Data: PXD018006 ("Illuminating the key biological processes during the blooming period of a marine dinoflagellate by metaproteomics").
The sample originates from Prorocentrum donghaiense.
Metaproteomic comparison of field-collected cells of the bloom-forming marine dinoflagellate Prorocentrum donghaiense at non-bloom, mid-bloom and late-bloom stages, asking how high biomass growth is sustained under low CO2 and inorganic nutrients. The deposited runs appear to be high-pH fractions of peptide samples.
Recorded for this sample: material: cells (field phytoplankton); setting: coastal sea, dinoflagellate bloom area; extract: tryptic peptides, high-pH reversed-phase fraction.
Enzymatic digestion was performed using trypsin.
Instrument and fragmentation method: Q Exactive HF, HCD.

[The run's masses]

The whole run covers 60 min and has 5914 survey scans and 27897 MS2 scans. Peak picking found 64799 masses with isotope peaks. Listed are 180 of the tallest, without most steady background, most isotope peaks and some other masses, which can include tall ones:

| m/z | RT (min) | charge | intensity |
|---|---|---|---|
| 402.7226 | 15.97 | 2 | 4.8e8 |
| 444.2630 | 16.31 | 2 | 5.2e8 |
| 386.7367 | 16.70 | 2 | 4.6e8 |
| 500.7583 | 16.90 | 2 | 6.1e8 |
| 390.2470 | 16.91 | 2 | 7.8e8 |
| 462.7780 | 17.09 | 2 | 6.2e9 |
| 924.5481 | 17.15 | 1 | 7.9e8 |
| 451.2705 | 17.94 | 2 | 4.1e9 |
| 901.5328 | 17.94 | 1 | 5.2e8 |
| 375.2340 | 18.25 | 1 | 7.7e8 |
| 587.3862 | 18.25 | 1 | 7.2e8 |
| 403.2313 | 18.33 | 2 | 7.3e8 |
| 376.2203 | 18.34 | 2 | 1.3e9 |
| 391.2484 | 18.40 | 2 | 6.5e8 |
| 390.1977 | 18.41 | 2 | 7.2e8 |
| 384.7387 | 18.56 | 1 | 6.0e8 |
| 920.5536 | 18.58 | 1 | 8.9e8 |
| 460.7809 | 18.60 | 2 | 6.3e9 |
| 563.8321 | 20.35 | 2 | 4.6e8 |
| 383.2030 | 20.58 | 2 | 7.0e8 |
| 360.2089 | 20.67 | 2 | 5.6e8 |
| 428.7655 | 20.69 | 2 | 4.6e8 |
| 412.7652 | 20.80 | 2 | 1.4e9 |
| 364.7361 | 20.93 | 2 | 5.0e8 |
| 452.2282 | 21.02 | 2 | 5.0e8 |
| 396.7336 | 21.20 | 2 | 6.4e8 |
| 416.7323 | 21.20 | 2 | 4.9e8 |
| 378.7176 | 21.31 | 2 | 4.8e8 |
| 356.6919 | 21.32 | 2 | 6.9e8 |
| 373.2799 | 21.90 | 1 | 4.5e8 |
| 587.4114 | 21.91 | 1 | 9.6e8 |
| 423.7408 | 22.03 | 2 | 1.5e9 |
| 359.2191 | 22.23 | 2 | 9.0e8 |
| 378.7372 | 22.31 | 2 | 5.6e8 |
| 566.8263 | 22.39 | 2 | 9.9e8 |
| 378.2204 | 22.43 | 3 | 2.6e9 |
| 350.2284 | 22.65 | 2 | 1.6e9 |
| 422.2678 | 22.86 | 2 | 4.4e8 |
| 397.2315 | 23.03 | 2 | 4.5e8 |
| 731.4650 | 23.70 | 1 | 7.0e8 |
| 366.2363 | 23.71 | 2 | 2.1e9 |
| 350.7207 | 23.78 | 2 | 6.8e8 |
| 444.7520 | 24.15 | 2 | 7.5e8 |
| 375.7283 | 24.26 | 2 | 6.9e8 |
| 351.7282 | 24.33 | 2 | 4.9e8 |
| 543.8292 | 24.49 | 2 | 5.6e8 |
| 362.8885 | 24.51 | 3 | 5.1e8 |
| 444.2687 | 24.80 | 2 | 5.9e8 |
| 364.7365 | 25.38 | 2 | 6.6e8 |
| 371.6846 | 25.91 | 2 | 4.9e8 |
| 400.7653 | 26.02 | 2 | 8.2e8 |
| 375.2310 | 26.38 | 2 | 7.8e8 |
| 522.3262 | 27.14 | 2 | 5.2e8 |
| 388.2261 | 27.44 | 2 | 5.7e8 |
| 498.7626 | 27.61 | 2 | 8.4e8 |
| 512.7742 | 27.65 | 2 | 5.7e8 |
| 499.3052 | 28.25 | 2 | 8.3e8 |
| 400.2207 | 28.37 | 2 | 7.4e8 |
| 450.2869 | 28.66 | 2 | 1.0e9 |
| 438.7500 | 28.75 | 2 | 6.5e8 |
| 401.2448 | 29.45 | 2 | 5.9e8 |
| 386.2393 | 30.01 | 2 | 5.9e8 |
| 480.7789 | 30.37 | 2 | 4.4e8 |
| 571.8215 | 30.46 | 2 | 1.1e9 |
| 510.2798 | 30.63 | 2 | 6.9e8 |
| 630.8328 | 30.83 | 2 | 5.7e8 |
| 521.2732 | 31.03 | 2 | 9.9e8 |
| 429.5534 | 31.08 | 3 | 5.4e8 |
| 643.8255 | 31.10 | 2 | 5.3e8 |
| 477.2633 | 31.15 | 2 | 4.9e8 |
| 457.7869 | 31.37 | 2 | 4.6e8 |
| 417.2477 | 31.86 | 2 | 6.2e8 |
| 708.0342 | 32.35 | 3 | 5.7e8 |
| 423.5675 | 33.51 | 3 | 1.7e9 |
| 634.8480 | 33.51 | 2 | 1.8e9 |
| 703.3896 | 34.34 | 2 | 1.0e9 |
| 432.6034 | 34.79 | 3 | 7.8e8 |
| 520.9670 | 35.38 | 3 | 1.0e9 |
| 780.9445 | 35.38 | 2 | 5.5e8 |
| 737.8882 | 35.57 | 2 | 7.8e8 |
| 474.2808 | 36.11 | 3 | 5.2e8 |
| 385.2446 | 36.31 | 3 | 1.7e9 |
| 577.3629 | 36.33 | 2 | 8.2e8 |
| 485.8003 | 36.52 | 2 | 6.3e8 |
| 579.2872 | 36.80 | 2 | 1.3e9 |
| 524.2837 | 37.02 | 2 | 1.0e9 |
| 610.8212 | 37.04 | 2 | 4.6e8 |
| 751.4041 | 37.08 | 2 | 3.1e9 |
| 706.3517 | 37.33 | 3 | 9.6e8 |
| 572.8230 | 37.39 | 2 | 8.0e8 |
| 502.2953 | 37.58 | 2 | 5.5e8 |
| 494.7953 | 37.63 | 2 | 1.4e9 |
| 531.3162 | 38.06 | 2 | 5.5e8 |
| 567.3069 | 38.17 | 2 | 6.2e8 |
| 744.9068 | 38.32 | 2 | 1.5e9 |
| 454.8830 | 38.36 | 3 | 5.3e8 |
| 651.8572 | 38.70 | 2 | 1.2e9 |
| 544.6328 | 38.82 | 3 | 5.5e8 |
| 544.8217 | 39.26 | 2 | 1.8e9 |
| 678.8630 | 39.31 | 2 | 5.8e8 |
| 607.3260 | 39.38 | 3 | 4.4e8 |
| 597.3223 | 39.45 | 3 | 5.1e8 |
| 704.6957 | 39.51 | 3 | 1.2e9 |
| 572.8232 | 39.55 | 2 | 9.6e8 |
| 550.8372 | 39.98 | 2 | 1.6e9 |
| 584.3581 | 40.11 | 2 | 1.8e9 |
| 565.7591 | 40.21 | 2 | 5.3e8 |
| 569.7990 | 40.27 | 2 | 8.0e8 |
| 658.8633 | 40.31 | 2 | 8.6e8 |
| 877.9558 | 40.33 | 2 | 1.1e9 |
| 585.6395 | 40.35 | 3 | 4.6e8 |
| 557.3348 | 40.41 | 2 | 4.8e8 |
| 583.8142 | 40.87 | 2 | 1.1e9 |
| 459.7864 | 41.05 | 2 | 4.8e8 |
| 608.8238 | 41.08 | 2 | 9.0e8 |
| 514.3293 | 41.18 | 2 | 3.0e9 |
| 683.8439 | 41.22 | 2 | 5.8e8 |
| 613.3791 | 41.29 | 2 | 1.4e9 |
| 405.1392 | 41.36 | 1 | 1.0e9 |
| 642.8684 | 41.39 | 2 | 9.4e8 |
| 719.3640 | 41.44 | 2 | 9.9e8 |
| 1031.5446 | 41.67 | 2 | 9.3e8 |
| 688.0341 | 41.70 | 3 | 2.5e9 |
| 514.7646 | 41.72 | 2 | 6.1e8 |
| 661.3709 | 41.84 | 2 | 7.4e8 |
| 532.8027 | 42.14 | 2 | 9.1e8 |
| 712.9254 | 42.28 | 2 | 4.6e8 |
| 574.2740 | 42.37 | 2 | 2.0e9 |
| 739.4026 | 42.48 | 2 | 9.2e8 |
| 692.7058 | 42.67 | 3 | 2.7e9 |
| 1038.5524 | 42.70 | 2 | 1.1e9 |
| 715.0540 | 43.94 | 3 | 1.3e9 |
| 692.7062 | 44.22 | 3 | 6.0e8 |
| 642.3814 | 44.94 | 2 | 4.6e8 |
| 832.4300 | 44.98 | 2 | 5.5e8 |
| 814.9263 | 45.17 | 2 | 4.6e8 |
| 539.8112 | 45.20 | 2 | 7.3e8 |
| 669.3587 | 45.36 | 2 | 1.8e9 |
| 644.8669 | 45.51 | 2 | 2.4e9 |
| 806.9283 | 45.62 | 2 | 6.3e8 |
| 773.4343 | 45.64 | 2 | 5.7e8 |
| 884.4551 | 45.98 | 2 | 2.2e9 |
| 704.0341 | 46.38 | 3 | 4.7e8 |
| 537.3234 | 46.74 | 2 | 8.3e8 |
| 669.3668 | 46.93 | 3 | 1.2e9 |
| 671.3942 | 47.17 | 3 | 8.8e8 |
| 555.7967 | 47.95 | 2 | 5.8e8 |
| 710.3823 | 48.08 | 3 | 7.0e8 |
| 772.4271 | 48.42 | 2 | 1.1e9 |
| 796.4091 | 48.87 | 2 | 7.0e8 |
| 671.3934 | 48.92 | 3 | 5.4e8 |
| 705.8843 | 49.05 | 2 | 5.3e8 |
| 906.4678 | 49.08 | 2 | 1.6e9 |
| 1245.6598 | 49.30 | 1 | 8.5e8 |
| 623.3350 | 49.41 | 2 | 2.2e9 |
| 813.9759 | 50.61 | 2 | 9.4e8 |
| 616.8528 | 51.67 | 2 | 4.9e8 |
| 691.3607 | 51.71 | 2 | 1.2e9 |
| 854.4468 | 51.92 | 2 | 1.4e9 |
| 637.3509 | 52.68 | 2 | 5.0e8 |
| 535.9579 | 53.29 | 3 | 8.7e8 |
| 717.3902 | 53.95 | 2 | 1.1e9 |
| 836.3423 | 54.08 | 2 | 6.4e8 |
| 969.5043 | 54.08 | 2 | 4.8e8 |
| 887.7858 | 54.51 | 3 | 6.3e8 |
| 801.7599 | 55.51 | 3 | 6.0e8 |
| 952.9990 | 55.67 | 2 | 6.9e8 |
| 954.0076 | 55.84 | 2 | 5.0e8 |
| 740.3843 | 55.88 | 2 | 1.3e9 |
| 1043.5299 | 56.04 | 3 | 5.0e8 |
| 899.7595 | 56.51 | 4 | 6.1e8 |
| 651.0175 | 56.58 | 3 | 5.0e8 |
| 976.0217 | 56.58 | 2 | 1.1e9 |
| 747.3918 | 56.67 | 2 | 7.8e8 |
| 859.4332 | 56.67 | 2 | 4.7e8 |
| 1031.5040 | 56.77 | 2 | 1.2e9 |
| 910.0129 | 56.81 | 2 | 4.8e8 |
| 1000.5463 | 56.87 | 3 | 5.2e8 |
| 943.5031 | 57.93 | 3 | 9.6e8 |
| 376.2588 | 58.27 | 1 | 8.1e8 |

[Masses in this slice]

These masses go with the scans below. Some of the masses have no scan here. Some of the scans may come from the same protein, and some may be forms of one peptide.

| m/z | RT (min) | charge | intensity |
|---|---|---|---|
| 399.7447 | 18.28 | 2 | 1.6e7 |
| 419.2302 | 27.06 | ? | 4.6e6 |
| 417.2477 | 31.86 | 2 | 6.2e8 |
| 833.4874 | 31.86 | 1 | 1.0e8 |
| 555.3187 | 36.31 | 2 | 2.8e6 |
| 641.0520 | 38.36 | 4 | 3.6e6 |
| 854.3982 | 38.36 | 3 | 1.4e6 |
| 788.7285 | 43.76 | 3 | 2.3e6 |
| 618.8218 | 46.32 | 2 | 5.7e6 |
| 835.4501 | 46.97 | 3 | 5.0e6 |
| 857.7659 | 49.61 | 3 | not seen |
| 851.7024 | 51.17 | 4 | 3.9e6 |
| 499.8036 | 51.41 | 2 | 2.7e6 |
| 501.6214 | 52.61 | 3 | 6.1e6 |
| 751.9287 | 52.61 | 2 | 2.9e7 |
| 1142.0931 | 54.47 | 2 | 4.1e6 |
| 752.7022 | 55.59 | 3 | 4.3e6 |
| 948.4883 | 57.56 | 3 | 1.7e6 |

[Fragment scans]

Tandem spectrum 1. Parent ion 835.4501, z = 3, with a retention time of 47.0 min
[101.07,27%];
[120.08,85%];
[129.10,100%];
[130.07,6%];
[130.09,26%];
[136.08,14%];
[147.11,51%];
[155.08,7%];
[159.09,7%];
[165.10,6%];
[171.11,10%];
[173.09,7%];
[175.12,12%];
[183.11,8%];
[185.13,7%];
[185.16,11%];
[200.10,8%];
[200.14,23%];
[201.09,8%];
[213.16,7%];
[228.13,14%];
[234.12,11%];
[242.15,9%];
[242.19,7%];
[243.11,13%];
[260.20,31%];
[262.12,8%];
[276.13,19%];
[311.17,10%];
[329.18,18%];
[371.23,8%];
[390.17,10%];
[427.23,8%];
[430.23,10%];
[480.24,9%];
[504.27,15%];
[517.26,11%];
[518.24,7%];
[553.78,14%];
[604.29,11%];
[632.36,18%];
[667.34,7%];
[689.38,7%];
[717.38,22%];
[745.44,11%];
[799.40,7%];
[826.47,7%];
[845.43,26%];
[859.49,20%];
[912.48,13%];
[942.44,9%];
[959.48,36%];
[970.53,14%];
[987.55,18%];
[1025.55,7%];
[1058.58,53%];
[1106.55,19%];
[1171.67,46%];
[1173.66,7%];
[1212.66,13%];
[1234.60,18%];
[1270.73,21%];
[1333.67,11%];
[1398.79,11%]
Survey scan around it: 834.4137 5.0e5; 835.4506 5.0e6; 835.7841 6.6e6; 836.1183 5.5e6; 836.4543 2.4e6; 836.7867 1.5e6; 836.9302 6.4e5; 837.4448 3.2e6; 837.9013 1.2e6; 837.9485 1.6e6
Fragment annotation:
immonium Q: 101.07
immonium F: 120.08
y1-H2O: 129.10
y1-NH3: 130.09
y1: 147.11
AE-CO internal: 173.09
b2-NH3: 183.11
LA internal: 185.13
VL-CO internal: 185.16
AQ internal: 200.10
b2: 200.14
AE internal: 201.09
VL internal: 213.16
QV internal: 228.13
NF-CO internal: 234.12
LQ internal: 242.15
y2-H2O: 242.19
QN internal: 243.11
y2: 260.20
NF internal: 262.12
FQ internal: 276.13
b3-H2O: 311.17
b3: 329.18
y3-H2O: 371.23
QNF internal: 390.17
LAQN internal: 427.23
b4: 430.23
b9^2+: 480.24
y4: 504.27
b5: 517.26
b10^2+: 553.78
b6: 604.29
y5: 632.36
b12^2+: 667.34
a7: 689.38
b7: 717.38
y6: 745.44
b8: 845.43
y7: 859.49
b9-NH3: 942.44
b9: 959.48
y8-NH3: 970.53
y8: 987.55
y9: 1058.58
b10: 1106.55
y10: 1171.67
b11: 1234.60
y11: 1270.73
b12: 1333.67
y12: 1398.79
Leading candidate: KAETSSLQNFQVLAQNLKDEIK
Certainty: very strong

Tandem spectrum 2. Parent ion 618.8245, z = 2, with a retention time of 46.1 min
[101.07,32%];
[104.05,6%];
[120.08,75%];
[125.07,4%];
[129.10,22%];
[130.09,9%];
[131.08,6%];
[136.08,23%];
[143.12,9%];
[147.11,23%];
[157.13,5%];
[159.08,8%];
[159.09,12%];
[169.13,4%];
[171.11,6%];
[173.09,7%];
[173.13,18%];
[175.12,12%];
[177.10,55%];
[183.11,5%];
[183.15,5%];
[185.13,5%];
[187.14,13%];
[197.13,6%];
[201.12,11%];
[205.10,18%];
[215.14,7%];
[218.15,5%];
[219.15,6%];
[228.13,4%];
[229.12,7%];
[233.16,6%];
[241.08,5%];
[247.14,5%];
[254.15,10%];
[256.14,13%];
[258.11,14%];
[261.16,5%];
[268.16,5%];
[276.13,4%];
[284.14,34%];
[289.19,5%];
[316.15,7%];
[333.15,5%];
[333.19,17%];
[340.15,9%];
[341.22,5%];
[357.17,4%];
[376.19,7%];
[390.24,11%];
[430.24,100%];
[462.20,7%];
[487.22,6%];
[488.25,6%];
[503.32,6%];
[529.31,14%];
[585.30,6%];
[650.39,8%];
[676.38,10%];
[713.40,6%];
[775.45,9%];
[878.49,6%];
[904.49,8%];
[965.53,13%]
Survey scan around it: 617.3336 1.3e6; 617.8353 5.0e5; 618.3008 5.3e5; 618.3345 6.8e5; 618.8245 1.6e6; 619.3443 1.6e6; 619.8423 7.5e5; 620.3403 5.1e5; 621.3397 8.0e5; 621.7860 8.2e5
Fragment annotation:
immonium Q: 101.07
immonium F: 120.08
y1-H2O: 129.10
y1-NH3: 130.09
y1: 147.11
immonium W: 159.09
VP-CO internal: 169.13
a2: 177.10
VP internal: 197.13
EV-CO internal: 201.12
b2: 205.10
VF-CO internal: 219.15
EV internal: 229.12
VF internal: 247.14
PW-CO internal: 256.14
QE internal: 258.11
FQ internal: 276.13
PW internal: 284.14
b3: 333.15
y2: 333.19
QEV internal: 357.17
EVF internal: 376.19
y3: 430.24
b4: 462.20
y4: 529.31
y5: 676.38
y6: 775.45
y7: 904.49
Leading candidate: GFQEVFVPWK
Certainty: very strong

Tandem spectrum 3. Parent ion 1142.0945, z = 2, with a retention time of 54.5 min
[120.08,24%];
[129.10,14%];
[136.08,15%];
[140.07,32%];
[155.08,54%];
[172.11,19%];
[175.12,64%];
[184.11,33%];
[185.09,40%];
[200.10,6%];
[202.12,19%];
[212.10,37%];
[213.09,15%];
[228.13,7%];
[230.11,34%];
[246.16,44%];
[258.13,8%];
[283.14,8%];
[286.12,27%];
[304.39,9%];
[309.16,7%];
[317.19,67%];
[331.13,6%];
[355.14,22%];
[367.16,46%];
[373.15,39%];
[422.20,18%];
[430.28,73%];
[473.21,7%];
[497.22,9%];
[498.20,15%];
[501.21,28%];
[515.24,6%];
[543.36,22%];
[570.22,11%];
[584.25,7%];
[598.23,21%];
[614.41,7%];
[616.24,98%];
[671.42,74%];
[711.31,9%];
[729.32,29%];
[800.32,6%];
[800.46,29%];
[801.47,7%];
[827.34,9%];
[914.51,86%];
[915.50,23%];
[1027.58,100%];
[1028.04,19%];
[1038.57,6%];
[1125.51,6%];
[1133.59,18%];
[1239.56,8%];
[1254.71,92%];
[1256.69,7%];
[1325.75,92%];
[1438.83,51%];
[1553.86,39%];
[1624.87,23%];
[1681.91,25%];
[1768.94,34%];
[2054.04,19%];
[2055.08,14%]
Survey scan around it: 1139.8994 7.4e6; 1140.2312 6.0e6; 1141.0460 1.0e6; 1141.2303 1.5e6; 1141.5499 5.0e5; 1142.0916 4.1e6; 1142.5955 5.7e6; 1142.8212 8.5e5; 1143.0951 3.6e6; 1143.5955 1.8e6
Fragment annotation:
PG internal: 155.08
y1: 175.12
a2: 202.12
b2-H2O: 212.10
b2-NH3: 213.09
NL internal: 228.13
b2: 230.11
y2: 246.16
PGM internal: 286.12
b3-H2O: 309.16
y3: 317.19
SGAD internal: 331.13
b4-NH3: 367.16
PGMS internal: 373.15
y4: 430.28
b5-H2O: 497.22
b5-NH3: 498.20
PGMSGA internal: 501.21
y5: 543.36
b6-H2O: 584.25
y7: 671.42
y8: 800.46
b9-H2O: 827.34
y9: 914.51
y10: 1027.58
b12-H2O: 1125.51
precursor-NH3^2+: 1133.59
b13-NH3: 1239.56
y12: 1254.71
y13: 1325.75
y14: 1438.83
y15: 1553.86
y17: 1681.91
y18: 1768.94
y21: 2054.04
Leading candidate: QTPGMSGADLANLLNEGAILAAR
Certainty: strong

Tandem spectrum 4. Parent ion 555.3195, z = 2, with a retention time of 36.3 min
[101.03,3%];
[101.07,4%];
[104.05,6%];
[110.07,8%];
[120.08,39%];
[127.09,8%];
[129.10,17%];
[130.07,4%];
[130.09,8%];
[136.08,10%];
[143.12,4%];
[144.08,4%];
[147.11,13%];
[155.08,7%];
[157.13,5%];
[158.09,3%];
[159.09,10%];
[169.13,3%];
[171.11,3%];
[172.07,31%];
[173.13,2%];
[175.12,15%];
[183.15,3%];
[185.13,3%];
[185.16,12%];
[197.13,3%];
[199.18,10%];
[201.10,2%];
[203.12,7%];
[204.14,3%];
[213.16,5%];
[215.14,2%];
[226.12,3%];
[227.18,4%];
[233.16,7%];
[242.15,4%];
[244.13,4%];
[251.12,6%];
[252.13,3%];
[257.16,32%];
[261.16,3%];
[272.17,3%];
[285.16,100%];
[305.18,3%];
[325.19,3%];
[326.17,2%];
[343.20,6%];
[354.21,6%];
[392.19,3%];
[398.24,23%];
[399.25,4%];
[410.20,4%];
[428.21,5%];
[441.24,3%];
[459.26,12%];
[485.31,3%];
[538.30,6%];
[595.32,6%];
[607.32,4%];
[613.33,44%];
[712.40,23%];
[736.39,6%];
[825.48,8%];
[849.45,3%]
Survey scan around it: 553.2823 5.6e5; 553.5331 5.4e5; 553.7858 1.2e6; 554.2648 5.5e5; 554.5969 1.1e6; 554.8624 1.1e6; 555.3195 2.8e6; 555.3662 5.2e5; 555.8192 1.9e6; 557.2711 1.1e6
Fragment annotation:
b1: 101.03
GP-CO internal: 127.09
y1-H2O: 129.10
y1-NH3: 130.09
a2: 144.08
y1: 147.11
GP internal: 155.08
AL-CO internal: 157.13
b2: 172.07
AL internal: 185.13
LV-CO internal: 185.16
LL-CO internal: 199.18
LV internal: 213.16
LL internal: 227.18
a3: 257.16
b3: 285.16
y3: 305.18
b4: 398.24
PPGTG internal: 410.20
y5-H2O: 441.24
y5: 459.26
y6-H2O: 538.30
y7-H2O: 595.32
y7: 613.33
y8: 712.40
y9: 825.48
Leading candidate: (carb)-GALLVGPPGTGK
Certainty: strong

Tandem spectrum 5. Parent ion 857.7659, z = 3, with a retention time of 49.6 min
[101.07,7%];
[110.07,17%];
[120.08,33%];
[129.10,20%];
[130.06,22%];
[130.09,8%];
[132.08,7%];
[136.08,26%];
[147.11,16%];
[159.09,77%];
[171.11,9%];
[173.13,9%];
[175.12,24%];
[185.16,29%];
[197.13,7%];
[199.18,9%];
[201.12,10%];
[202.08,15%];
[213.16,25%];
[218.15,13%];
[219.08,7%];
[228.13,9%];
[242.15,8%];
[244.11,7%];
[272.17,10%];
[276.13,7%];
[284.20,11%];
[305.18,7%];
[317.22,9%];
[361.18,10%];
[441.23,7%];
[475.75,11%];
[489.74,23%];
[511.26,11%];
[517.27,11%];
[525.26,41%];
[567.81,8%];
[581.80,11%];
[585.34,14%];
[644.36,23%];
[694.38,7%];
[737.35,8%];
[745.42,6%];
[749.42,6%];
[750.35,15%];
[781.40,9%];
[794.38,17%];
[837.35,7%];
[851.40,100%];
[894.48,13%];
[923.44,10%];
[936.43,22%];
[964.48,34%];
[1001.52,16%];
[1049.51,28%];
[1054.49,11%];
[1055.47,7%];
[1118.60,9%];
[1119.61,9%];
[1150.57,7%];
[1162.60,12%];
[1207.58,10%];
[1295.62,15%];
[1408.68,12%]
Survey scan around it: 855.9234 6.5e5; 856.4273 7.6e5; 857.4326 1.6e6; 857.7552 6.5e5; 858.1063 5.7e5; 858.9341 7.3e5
Fragment annotation:
immonium H: 110.07
y1-H2O: 129.10
y1-NH3: 130.09
immonium Y: 136.08
y1: 147.11
a2: 185.16
y2-NH3: 201.12
b2: 213.16
y2: 218.15
LGA internal: 242.15
b3: 284.20
y3: 317.22
b9^2+: 489.74
b10^2+: 525.26
b11^2+: 581.80
y6: 694.38
y8: 923.44
b10: 1049.51
y9: 1054.49
b11: 1162.60
y12: 1295.62
Leading candidate: LVAYHEAGHAILGALMNDYDVVAK as its M+1 isotope
Certainty: strong

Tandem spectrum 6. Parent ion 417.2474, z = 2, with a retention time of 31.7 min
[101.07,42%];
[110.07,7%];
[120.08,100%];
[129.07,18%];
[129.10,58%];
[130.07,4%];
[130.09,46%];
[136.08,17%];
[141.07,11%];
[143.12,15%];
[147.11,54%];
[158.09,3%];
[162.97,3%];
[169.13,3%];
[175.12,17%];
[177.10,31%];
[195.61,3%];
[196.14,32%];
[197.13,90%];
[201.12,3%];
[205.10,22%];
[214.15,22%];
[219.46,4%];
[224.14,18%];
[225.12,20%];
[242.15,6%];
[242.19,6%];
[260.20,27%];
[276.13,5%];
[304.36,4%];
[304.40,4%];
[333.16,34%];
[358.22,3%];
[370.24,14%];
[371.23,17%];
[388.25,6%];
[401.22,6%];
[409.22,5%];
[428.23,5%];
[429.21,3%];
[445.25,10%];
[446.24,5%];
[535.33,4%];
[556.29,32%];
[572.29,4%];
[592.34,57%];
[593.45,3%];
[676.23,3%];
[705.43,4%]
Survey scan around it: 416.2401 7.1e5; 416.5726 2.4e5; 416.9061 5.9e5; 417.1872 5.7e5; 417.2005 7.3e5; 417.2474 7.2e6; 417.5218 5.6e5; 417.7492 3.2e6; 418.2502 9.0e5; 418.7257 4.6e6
Fragment annotation:
a1: 101.07
immonium F: 120.08
y1-H2O: 129.10
y1-NH3: 130.09
y1: 147.11
GF-CO internal: 177.10
GF internal: 205.10
a2: 214.15
b2-H2O: 224.14
b2-NH3: 225.12
b2: 242.15
y2-H2O: 242.19
y2: 260.20
FQ internal: 276.13
GFQ internal: 333.16
y3-H2O: 370.24
y3-NH3: 371.23
y3: 388.25
b4-H2O: 428.23
b4-NH3: 429.21
b4: 446.24
y4: 535.33
b5-H2O: 556.29
y5: 592.34
y6: 705.43
Leading candidate: QLGFQIK
Certainty: very strong

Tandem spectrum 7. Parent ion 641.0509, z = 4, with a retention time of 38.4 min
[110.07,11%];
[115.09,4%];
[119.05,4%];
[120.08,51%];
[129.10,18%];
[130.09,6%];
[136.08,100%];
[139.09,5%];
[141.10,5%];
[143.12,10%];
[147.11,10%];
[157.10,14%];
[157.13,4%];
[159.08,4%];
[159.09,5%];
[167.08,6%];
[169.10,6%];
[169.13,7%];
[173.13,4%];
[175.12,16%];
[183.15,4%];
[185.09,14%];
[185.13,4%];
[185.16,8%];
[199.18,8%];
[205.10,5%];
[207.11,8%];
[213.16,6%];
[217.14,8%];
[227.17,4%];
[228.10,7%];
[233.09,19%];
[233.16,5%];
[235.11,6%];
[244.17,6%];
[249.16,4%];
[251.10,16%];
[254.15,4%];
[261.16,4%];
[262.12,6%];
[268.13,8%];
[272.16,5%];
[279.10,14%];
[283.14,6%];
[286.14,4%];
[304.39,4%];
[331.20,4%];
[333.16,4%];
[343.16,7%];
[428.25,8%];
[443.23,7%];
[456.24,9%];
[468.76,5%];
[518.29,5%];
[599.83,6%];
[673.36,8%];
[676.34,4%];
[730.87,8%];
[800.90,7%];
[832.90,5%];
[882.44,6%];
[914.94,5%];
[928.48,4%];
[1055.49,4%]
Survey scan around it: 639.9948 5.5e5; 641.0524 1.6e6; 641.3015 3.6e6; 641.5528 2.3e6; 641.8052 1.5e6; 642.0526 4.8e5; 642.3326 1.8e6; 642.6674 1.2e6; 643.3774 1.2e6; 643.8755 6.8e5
Fragment annotation:
immonium H: 110.07
immonium F: 120.08
immonium Y: 136.08
PS-CO internal: 157.10
TG internal: 159.08
PS-H2O internal: 167.08
y1: 175.12
PS internal: 185.09
a2: 251.10
TGI-H2O internal: 254.15
PST-H2O internal: 268.13
TGI internal: 272.16
b2: 279.10
PST internal: 286.14
PSTG internal: 343.16
y4: 443.23
PSTGI internal: 456.24
y8^2+: 468.76
y9^2+: 518.29
y10^2+: 599.83
y11^2+: 673.36
y12^2+: 730.87
y14-CH4SO^2+: 800.90
y14^2+: 832.90
Leading candidate: YDPSTGIYGM(ox)DFYVHLSRPGNR
Certainty: strong

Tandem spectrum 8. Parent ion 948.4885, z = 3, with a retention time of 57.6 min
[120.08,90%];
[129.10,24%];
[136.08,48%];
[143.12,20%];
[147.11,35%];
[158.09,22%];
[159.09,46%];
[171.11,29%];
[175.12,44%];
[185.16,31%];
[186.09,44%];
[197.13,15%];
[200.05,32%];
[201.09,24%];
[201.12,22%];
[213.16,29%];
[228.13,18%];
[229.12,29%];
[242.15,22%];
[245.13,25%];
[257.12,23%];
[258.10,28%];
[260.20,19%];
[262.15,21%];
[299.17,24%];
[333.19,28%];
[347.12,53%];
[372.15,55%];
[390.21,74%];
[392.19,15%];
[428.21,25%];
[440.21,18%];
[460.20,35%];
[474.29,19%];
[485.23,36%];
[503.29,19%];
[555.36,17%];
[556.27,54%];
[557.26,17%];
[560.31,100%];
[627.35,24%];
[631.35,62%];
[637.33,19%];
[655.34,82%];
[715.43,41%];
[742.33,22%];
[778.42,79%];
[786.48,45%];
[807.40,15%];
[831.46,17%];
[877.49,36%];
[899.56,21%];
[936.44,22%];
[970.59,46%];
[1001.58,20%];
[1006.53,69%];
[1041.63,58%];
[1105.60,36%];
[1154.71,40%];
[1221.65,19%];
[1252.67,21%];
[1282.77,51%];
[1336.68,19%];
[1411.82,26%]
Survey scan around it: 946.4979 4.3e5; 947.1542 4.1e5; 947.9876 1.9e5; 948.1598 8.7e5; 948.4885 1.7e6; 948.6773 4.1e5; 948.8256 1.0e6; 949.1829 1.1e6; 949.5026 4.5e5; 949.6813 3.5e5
Fragment annotation:
immonium F: 120.08
a2: 143.12
y1-NH3: 158.09
b2: 171.11
y1: 175.12
VP internal: 197.13
EA internal: 201.09
VE-CO internal: 201.12
VAG internal: 228.13
VE internal: 229.12
b3: 242.15
y2-NH3: 245.13
y2: 262.15
b4: 299.17
y3: 333.19
y4: 390.21
PFF internal: 392.19
b5: 428.21
y5: 503.29
b7: 556.27
y6: 560.31
a8: 627.35
y7: 631.35
b8-H2O: 637.33
b8: 655.34
y8: 778.42
y9: 877.49
y10: 1006.53
y11: 1105.60
y12: 1252.67
Leading candidate: AVAGEAGVPFFSVSAAEFVEVFAGIGASR as its M+1 isotope
Certainty: very strong

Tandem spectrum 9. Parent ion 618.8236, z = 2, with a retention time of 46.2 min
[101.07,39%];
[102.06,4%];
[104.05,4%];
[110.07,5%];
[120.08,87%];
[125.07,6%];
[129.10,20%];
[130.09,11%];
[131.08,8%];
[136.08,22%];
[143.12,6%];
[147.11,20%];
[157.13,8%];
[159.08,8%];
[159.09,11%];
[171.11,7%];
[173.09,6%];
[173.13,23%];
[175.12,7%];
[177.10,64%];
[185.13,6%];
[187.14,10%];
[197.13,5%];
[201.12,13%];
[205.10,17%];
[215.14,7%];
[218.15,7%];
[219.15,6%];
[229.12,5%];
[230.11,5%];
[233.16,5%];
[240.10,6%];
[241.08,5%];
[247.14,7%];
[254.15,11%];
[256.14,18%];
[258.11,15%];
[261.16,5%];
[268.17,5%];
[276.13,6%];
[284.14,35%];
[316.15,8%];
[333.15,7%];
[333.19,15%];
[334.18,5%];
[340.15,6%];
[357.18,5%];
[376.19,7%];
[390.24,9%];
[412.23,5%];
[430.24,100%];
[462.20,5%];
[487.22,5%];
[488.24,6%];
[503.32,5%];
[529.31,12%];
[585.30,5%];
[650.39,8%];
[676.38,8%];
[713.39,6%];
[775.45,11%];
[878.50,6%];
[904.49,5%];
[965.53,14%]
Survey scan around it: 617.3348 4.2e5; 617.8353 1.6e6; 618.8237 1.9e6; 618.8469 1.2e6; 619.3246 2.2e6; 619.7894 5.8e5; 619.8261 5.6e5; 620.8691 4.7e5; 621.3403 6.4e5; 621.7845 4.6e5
Same precursor as scan 2 and at about the same time. Shared peaks include that scan's b4, y1, y2, y3, y4, y5, y6 and y7.
Fragment annotation:
immonium Q: 101.07
immonium E: 102.06
immonium F: 120.08
y1-H2O: 129.10
y1-NH3: 130.09
y1: 147.11
immonium W: 159.09
a2: 177.10
VP internal: 197.13
EV-CO internal: 201.12
b2: 205.10
VF-CO internal: 219.15
EV internal: 229.12
QE-CO internal: 230.11
QE-H2O internal: 240.10
VF internal: 247.14
PW-CO internal: 256.14
QE internal: 258.11
FQ internal: 276.13
PW internal: 284.14
b3: 333.15
y2: 333.19
QEV internal: 357.18
EVF internal: 376.19
y3-H2O: 412.23
y3: 430.24
b4: 462.20
y4: 529.31
y5: 676.38
y6: 775.45
y7: 904.49
Leading candidate: GFQEVFVPWK
Certainty: very strong

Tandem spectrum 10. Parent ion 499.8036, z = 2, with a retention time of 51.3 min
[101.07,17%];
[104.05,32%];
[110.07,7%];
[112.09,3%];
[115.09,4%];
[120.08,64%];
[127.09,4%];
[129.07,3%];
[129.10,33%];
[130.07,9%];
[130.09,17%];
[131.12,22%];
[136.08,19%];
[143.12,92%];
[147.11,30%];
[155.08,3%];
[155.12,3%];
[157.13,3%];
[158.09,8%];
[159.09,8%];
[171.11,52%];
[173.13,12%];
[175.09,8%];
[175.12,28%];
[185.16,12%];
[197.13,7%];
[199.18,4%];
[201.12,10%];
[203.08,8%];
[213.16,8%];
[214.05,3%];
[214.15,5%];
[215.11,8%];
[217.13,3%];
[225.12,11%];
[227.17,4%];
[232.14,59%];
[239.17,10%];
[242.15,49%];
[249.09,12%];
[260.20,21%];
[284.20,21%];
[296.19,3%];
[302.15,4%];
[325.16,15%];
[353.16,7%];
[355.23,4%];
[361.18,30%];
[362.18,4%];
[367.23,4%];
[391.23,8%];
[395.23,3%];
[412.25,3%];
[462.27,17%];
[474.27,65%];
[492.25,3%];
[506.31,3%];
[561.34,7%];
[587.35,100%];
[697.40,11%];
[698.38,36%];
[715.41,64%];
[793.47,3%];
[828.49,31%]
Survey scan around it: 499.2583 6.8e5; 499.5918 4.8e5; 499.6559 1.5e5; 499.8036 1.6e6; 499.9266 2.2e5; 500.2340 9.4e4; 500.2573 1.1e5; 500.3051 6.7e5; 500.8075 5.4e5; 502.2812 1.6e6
Fragment annotation:
immonium Q: 101.07
immonium R-NH3: 112.09
a2: 143.12
y1-NH3: 158.09
b2: 171.11
y1: 175.12
LL-CO internal: 199.18
LQ-CO internal: 214.15
y2-NH3: 215.11
LL internal: 227.17
y2: 232.14
LQ internal: 242.15
b3: 284.20
LLQ internal: 355.23
y3: 361.18
b4-NH3: 395.23
b4: 412.25
y4: 474.27
y5: 587.35
y6-H2O: 697.40
y6-NH3: 698.38
y6: 715.41
y7: 828.49
Leading candidate: GLLQLLEGR
Certainty: very strong

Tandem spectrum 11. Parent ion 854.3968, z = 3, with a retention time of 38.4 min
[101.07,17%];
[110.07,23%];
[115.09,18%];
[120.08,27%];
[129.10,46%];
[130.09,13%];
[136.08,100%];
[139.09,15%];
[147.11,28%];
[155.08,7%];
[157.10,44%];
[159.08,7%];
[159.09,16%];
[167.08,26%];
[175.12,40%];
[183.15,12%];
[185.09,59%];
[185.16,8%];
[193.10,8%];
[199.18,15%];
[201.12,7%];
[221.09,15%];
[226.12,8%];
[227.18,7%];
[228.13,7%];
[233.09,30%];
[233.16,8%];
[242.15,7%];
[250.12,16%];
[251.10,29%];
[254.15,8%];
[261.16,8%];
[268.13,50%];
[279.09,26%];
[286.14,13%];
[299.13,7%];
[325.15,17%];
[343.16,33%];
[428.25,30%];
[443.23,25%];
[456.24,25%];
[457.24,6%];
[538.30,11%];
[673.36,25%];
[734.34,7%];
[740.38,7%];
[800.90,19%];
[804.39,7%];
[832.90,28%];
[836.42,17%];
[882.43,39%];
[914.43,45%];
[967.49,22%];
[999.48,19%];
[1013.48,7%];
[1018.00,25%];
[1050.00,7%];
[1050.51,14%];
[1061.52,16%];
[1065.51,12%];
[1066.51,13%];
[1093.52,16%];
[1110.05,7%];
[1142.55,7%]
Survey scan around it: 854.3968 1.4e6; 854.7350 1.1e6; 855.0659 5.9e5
The same neutral mass as scan 7, at another charge and at about the same time. Shared peaks include that scan's b2, y1, y4, y11^2+ and y14^2+.
Fragment annotation:
immonium H: 110.07
immonium F: 120.08
immonium Y: 136.08
y1: 175.12
a2: 251.10
PST-H2O internal: 268.13
b2: 279.09
PST internal: 286.14
PSTG internal: 343.16
y4: 443.23
PSTGI internal: 456.24
y11^2+: 673.36
b7: 734.34
y14-CH4SO^2+: 800.90
y13^2+: 804.39
y14^2+: 832.90
y15-CH4SO^2+: 882.43
y15^2+: 914.43
y17-CH4SO^2+: 967.49
y17^2+: 999.48
y18-CH4SO^2+: 1018.00
y18^2+: 1050.00
y18^2+ iso1: 1050.51
y19-CH4SO^2+: 1061.52
y19^2+: 1093.52
Leading candidate: YDPSTGIYGM(ox)DFYVHLSRPGNR
Certainty: strong

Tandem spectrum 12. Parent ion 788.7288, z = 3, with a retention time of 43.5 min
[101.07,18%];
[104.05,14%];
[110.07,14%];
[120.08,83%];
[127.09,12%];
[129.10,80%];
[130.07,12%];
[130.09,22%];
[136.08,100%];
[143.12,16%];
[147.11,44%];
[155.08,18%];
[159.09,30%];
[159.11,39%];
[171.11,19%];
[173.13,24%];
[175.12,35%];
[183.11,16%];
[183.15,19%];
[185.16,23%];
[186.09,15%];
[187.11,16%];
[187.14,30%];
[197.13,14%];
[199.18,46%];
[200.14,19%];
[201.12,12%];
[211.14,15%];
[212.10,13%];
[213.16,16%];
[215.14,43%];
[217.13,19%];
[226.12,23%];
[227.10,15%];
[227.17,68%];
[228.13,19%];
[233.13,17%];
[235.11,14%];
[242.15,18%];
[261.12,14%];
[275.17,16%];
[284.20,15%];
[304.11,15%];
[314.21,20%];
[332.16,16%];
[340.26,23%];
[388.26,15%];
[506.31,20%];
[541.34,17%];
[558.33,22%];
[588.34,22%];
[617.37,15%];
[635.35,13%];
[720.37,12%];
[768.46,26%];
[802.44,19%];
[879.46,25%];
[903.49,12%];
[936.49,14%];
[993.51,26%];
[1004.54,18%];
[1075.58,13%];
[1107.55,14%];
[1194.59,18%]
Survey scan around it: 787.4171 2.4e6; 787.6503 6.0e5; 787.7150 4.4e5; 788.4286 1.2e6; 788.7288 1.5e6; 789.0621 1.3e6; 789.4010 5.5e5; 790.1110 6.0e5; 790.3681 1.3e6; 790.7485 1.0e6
Fragment annotation:
immonium Q: 101.07
immonium M: 104.05
immonium F: 120.08
y1: 175.12
b2-NH3: 211.14
b5: 541.34
y5: 635.35
y7: 879.46
y8: 936.49
y9: 993.51
y10: 1107.55
y11: 1194.59
Leading candidate: KVDVVMQNANASNGGPFE(me)FLGR
Certainty: very weak
Close rivals: KVDVVMQNANASNGGPFEFLGR(me) - very weak

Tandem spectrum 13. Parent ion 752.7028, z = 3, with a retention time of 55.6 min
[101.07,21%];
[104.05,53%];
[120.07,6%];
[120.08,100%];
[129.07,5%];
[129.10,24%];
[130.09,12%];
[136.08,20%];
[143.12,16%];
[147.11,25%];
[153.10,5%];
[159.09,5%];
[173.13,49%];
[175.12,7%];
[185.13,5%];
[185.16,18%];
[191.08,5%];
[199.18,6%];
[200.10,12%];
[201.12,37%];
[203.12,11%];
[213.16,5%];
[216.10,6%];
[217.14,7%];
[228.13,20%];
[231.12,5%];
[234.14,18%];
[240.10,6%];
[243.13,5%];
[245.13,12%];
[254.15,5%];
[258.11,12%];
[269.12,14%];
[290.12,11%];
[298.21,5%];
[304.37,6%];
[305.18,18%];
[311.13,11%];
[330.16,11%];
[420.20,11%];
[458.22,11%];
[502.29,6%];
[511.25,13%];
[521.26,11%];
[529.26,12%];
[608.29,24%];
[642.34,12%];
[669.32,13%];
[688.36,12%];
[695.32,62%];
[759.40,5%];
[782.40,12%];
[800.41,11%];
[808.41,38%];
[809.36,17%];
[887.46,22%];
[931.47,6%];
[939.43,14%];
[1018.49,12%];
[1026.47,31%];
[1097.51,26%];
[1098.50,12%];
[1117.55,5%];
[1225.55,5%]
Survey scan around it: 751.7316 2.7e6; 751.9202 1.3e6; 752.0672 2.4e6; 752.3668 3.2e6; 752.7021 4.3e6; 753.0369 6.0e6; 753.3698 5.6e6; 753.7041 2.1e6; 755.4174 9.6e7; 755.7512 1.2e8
Fragment annotation:
immonium Q: 101.07
immonium M: 104.05
y1-H2O: 129.10
y1-NH3: 130.09
y1: 147.11
a2: 173.13
AL internal: 185.13
QA internal: 200.10
b2: 201.12
MV-CO internal: 203.12
MI-CO internal: 217.14
VQ internal: 228.13
MV internal: 231.12
y2: 234.14
EQ-H2O internal: 240.10
LE internal: 243.13
MI internal: 245.13
EQ internal: 258.11
SAM internal: 290.12
y3: 305.18
b3: 330.16
y4: 420.20
b4: 458.22
b5-H2O: 511.25
y5: 521.26
b5: 529.26
y6: 608.29
b6: 642.34
y7: 695.32
b8-H2O: 782.40
b8: 800.41
y8: 808.41
b9: 931.47
y9: 939.43
y10: 1026.47
y11: 1097.51
y12: 1225.55
Leading candidate: SLEQALSAMVQASMISSTDASK as its M+1 isotope
Certainty: very strong

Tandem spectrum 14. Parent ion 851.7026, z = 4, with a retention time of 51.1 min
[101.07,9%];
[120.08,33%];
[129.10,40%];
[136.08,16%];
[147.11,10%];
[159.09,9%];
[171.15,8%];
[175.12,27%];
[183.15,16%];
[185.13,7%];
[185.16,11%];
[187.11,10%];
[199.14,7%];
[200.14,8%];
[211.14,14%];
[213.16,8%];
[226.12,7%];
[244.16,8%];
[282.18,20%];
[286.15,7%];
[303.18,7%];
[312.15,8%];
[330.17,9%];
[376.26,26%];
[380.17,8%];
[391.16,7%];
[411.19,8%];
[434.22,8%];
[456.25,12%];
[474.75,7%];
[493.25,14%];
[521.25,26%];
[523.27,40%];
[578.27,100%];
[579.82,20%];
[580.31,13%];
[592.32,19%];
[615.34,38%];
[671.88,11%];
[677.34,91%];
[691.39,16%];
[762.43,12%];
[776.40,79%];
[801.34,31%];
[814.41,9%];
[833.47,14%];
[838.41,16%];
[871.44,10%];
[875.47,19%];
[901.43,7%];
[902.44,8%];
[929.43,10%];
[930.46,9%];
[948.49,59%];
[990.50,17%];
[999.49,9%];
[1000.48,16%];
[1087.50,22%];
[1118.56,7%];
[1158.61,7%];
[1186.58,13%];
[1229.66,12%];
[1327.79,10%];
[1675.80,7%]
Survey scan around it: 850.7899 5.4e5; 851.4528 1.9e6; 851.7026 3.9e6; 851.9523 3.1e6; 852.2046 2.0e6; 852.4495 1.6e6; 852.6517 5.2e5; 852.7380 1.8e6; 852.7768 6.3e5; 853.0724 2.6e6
Fragment annotation:
immonium Q: 101.07
immonium F: 120.08
VV-CO internal: 171.15
y1: 175.12
PL-CO internal: 183.15
LA internal: 185.13
LV-CO internal: 185.16
VV internal: 199.14
AK internal: 200.14
PL internal: 211.14
LV internal: 213.16
PLA internal: 282.18
y2-NH3: 286.15
y2: 303.18
y6-H2O^2+: 330.17
b4: 380.17
FGAD internal: 391.16
y3: 434.22
b10^2+: 474.75
b5: 493.25
y4: 521.25
b11^2+: 523.27
y5: 578.27
b12^2+: 579.82
b6: 592.32
b13^2+: 615.34
b14^2+: 671.88
y6: 677.34
b7: 691.39
b8: 762.43
y7: 776.40
b9: 833.47
y8: 875.47
b10: 948.49
y9: 990.50
y11: 1118.56
b12: 1158.61
b13: 1229.66
Leading candidate: NGAHLVVAADPLALVAAKP(ox)PSEFGADVVVGSMQR as its M+1 isotope
Certainty: weak
Close rivals: NGAHLVVAADPLALVAAKPP(ox)SEFGADVVVGSMQR as its M+1 isotope - weak

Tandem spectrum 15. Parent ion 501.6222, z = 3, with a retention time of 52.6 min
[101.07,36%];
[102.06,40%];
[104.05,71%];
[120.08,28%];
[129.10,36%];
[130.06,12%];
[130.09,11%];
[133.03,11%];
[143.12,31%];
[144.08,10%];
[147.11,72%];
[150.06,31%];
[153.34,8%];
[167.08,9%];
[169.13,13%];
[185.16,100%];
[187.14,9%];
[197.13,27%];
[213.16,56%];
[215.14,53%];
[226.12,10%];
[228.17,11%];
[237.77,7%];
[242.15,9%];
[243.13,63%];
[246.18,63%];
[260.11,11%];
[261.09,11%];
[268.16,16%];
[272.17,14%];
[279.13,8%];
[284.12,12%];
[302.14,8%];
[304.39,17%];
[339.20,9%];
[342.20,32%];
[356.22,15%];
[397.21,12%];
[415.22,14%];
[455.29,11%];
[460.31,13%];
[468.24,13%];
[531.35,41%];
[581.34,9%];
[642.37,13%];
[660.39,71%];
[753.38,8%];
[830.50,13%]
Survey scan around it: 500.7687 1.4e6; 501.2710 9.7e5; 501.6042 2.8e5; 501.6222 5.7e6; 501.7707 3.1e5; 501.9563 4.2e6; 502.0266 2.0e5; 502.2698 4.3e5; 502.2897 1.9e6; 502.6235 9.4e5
Fragment annotation:
immonium E: 102.06
immonium M: 104.05
y1-H2O: 129.10
y1-NH3: 130.09
y1: 147.11
a2: 185.16
TI-CO internal: 187.14
TI-H2O internal: 197.13
b2: 213.16
TI internal: 215.14
LE internal: 243.13
y2: 246.18
EAT-H2O internal: 284.12
EAT internal: 302.14
b3: 342.20
LEL internal: 356.22
LEAT internal: 415.22
b4: 455.29
y4: 460.31
y5: 531.35
y11^2+: 581.34
y6: 660.39
y8: 830.50
Leading candidate: VLELMSGLEATIVK
Certainty: very strong

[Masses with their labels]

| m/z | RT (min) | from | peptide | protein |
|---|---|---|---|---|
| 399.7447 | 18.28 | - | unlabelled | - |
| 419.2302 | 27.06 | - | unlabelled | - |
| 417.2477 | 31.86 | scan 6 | QLGFQIK | Uncharacterized protein (A0ABN9T1S1) |
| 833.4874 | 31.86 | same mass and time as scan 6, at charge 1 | QLGFQIK | Uncharacterized protein (A0ABN9T1S1) |
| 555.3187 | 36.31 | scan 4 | (carb)-GALLVGPPGTGK | WW domain-containing protein (A0ABN9TA95) |
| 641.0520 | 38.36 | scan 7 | YDPSTGIYGM(ox)DFYVHLSRPGNR | 50S ribosomal protein L5, chloroplastic (A0ABN9U5U9) |
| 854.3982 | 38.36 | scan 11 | YDPSTGIYGM(ox)DFYVHLSRPGNR | 50S ribosomal protein L5, chloroplastic (A0ABN9U5U9) |
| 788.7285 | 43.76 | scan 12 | KVDVVMQNANASNGGPFE(me)FLGR (only a guess) | a variant or close relative of WW domain-containing protein (A0ABN9TA95), if the peptide is right |
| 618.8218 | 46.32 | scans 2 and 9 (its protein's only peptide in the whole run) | GFQEVFVPWK | NADH:ubiquinone oxidoreductase intermediate-associated protein 30 domain-containing protein (A0ABN9WBD6) (rests on one peptide) |
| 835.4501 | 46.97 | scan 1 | KAETSSLQNFQVLAQNLKDEIK | Uncharacterized protein (A0ABN9T1S1) |
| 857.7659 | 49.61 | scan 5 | LVAYHEAGHAILGALMNDYDVVAK as its M+1 isotope | - |
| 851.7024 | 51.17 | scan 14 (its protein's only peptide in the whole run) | NGAHLVVAADPLALVAAKP(ox)PSEFGADVVVGSMQR as its M+1 isotope (site uncertain) | glycine dehydrogenase (aminomethyl-transferring) (A0ABN9YGG9) (rests on one peptide) |
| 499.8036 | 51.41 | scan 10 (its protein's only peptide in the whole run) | GLLQLLEGR | Peptidase S49 domain-containing protein (A0ABN9R1A1) (rests on one peptide) |
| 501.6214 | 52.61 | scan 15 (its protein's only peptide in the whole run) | VLELMSGLEATIVK | Uncharacterized protein (A0ABN9TEM3) (rests on one peptide) |
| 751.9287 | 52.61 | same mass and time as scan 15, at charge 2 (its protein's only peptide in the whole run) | VLELMSGLEATIVK | Uncharacterized protein (A0ABN9TEM3) (rests on one peptide) |
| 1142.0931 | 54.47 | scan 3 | QTPGMSGADLANLLNEGAILAAR | - |
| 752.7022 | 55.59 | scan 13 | SLEQALSAMVQASMISSTDASK as its M+1 isotope | Uncharacterized protein (A0ABN9T1S1) |
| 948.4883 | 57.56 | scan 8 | AVAGEAGVPFFSVSAAEFVEVFAGIGASR as its M+1 isotope | WW domain-containing protein (A0ABN9TA95) |

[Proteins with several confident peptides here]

- Scans 1, 6 and 13: 3 peptides of Uncharacterized protein (PCOR1329_LOCUS34591, A0ABN9T1S1, Prorocentrum cordatum). These scans cover residues 61-67, 163-184 and 245-266 of its 340 residues.
- Scans 4 and 8: 2 peptides of WW domain-containing protein (PCOR1329_LOCUS37123, A0ABN9TA95, Prorocentrum cordatum). These scans cover residues 365-376 and 382-410 of its 1304 residues. Scan 12 may belong here too.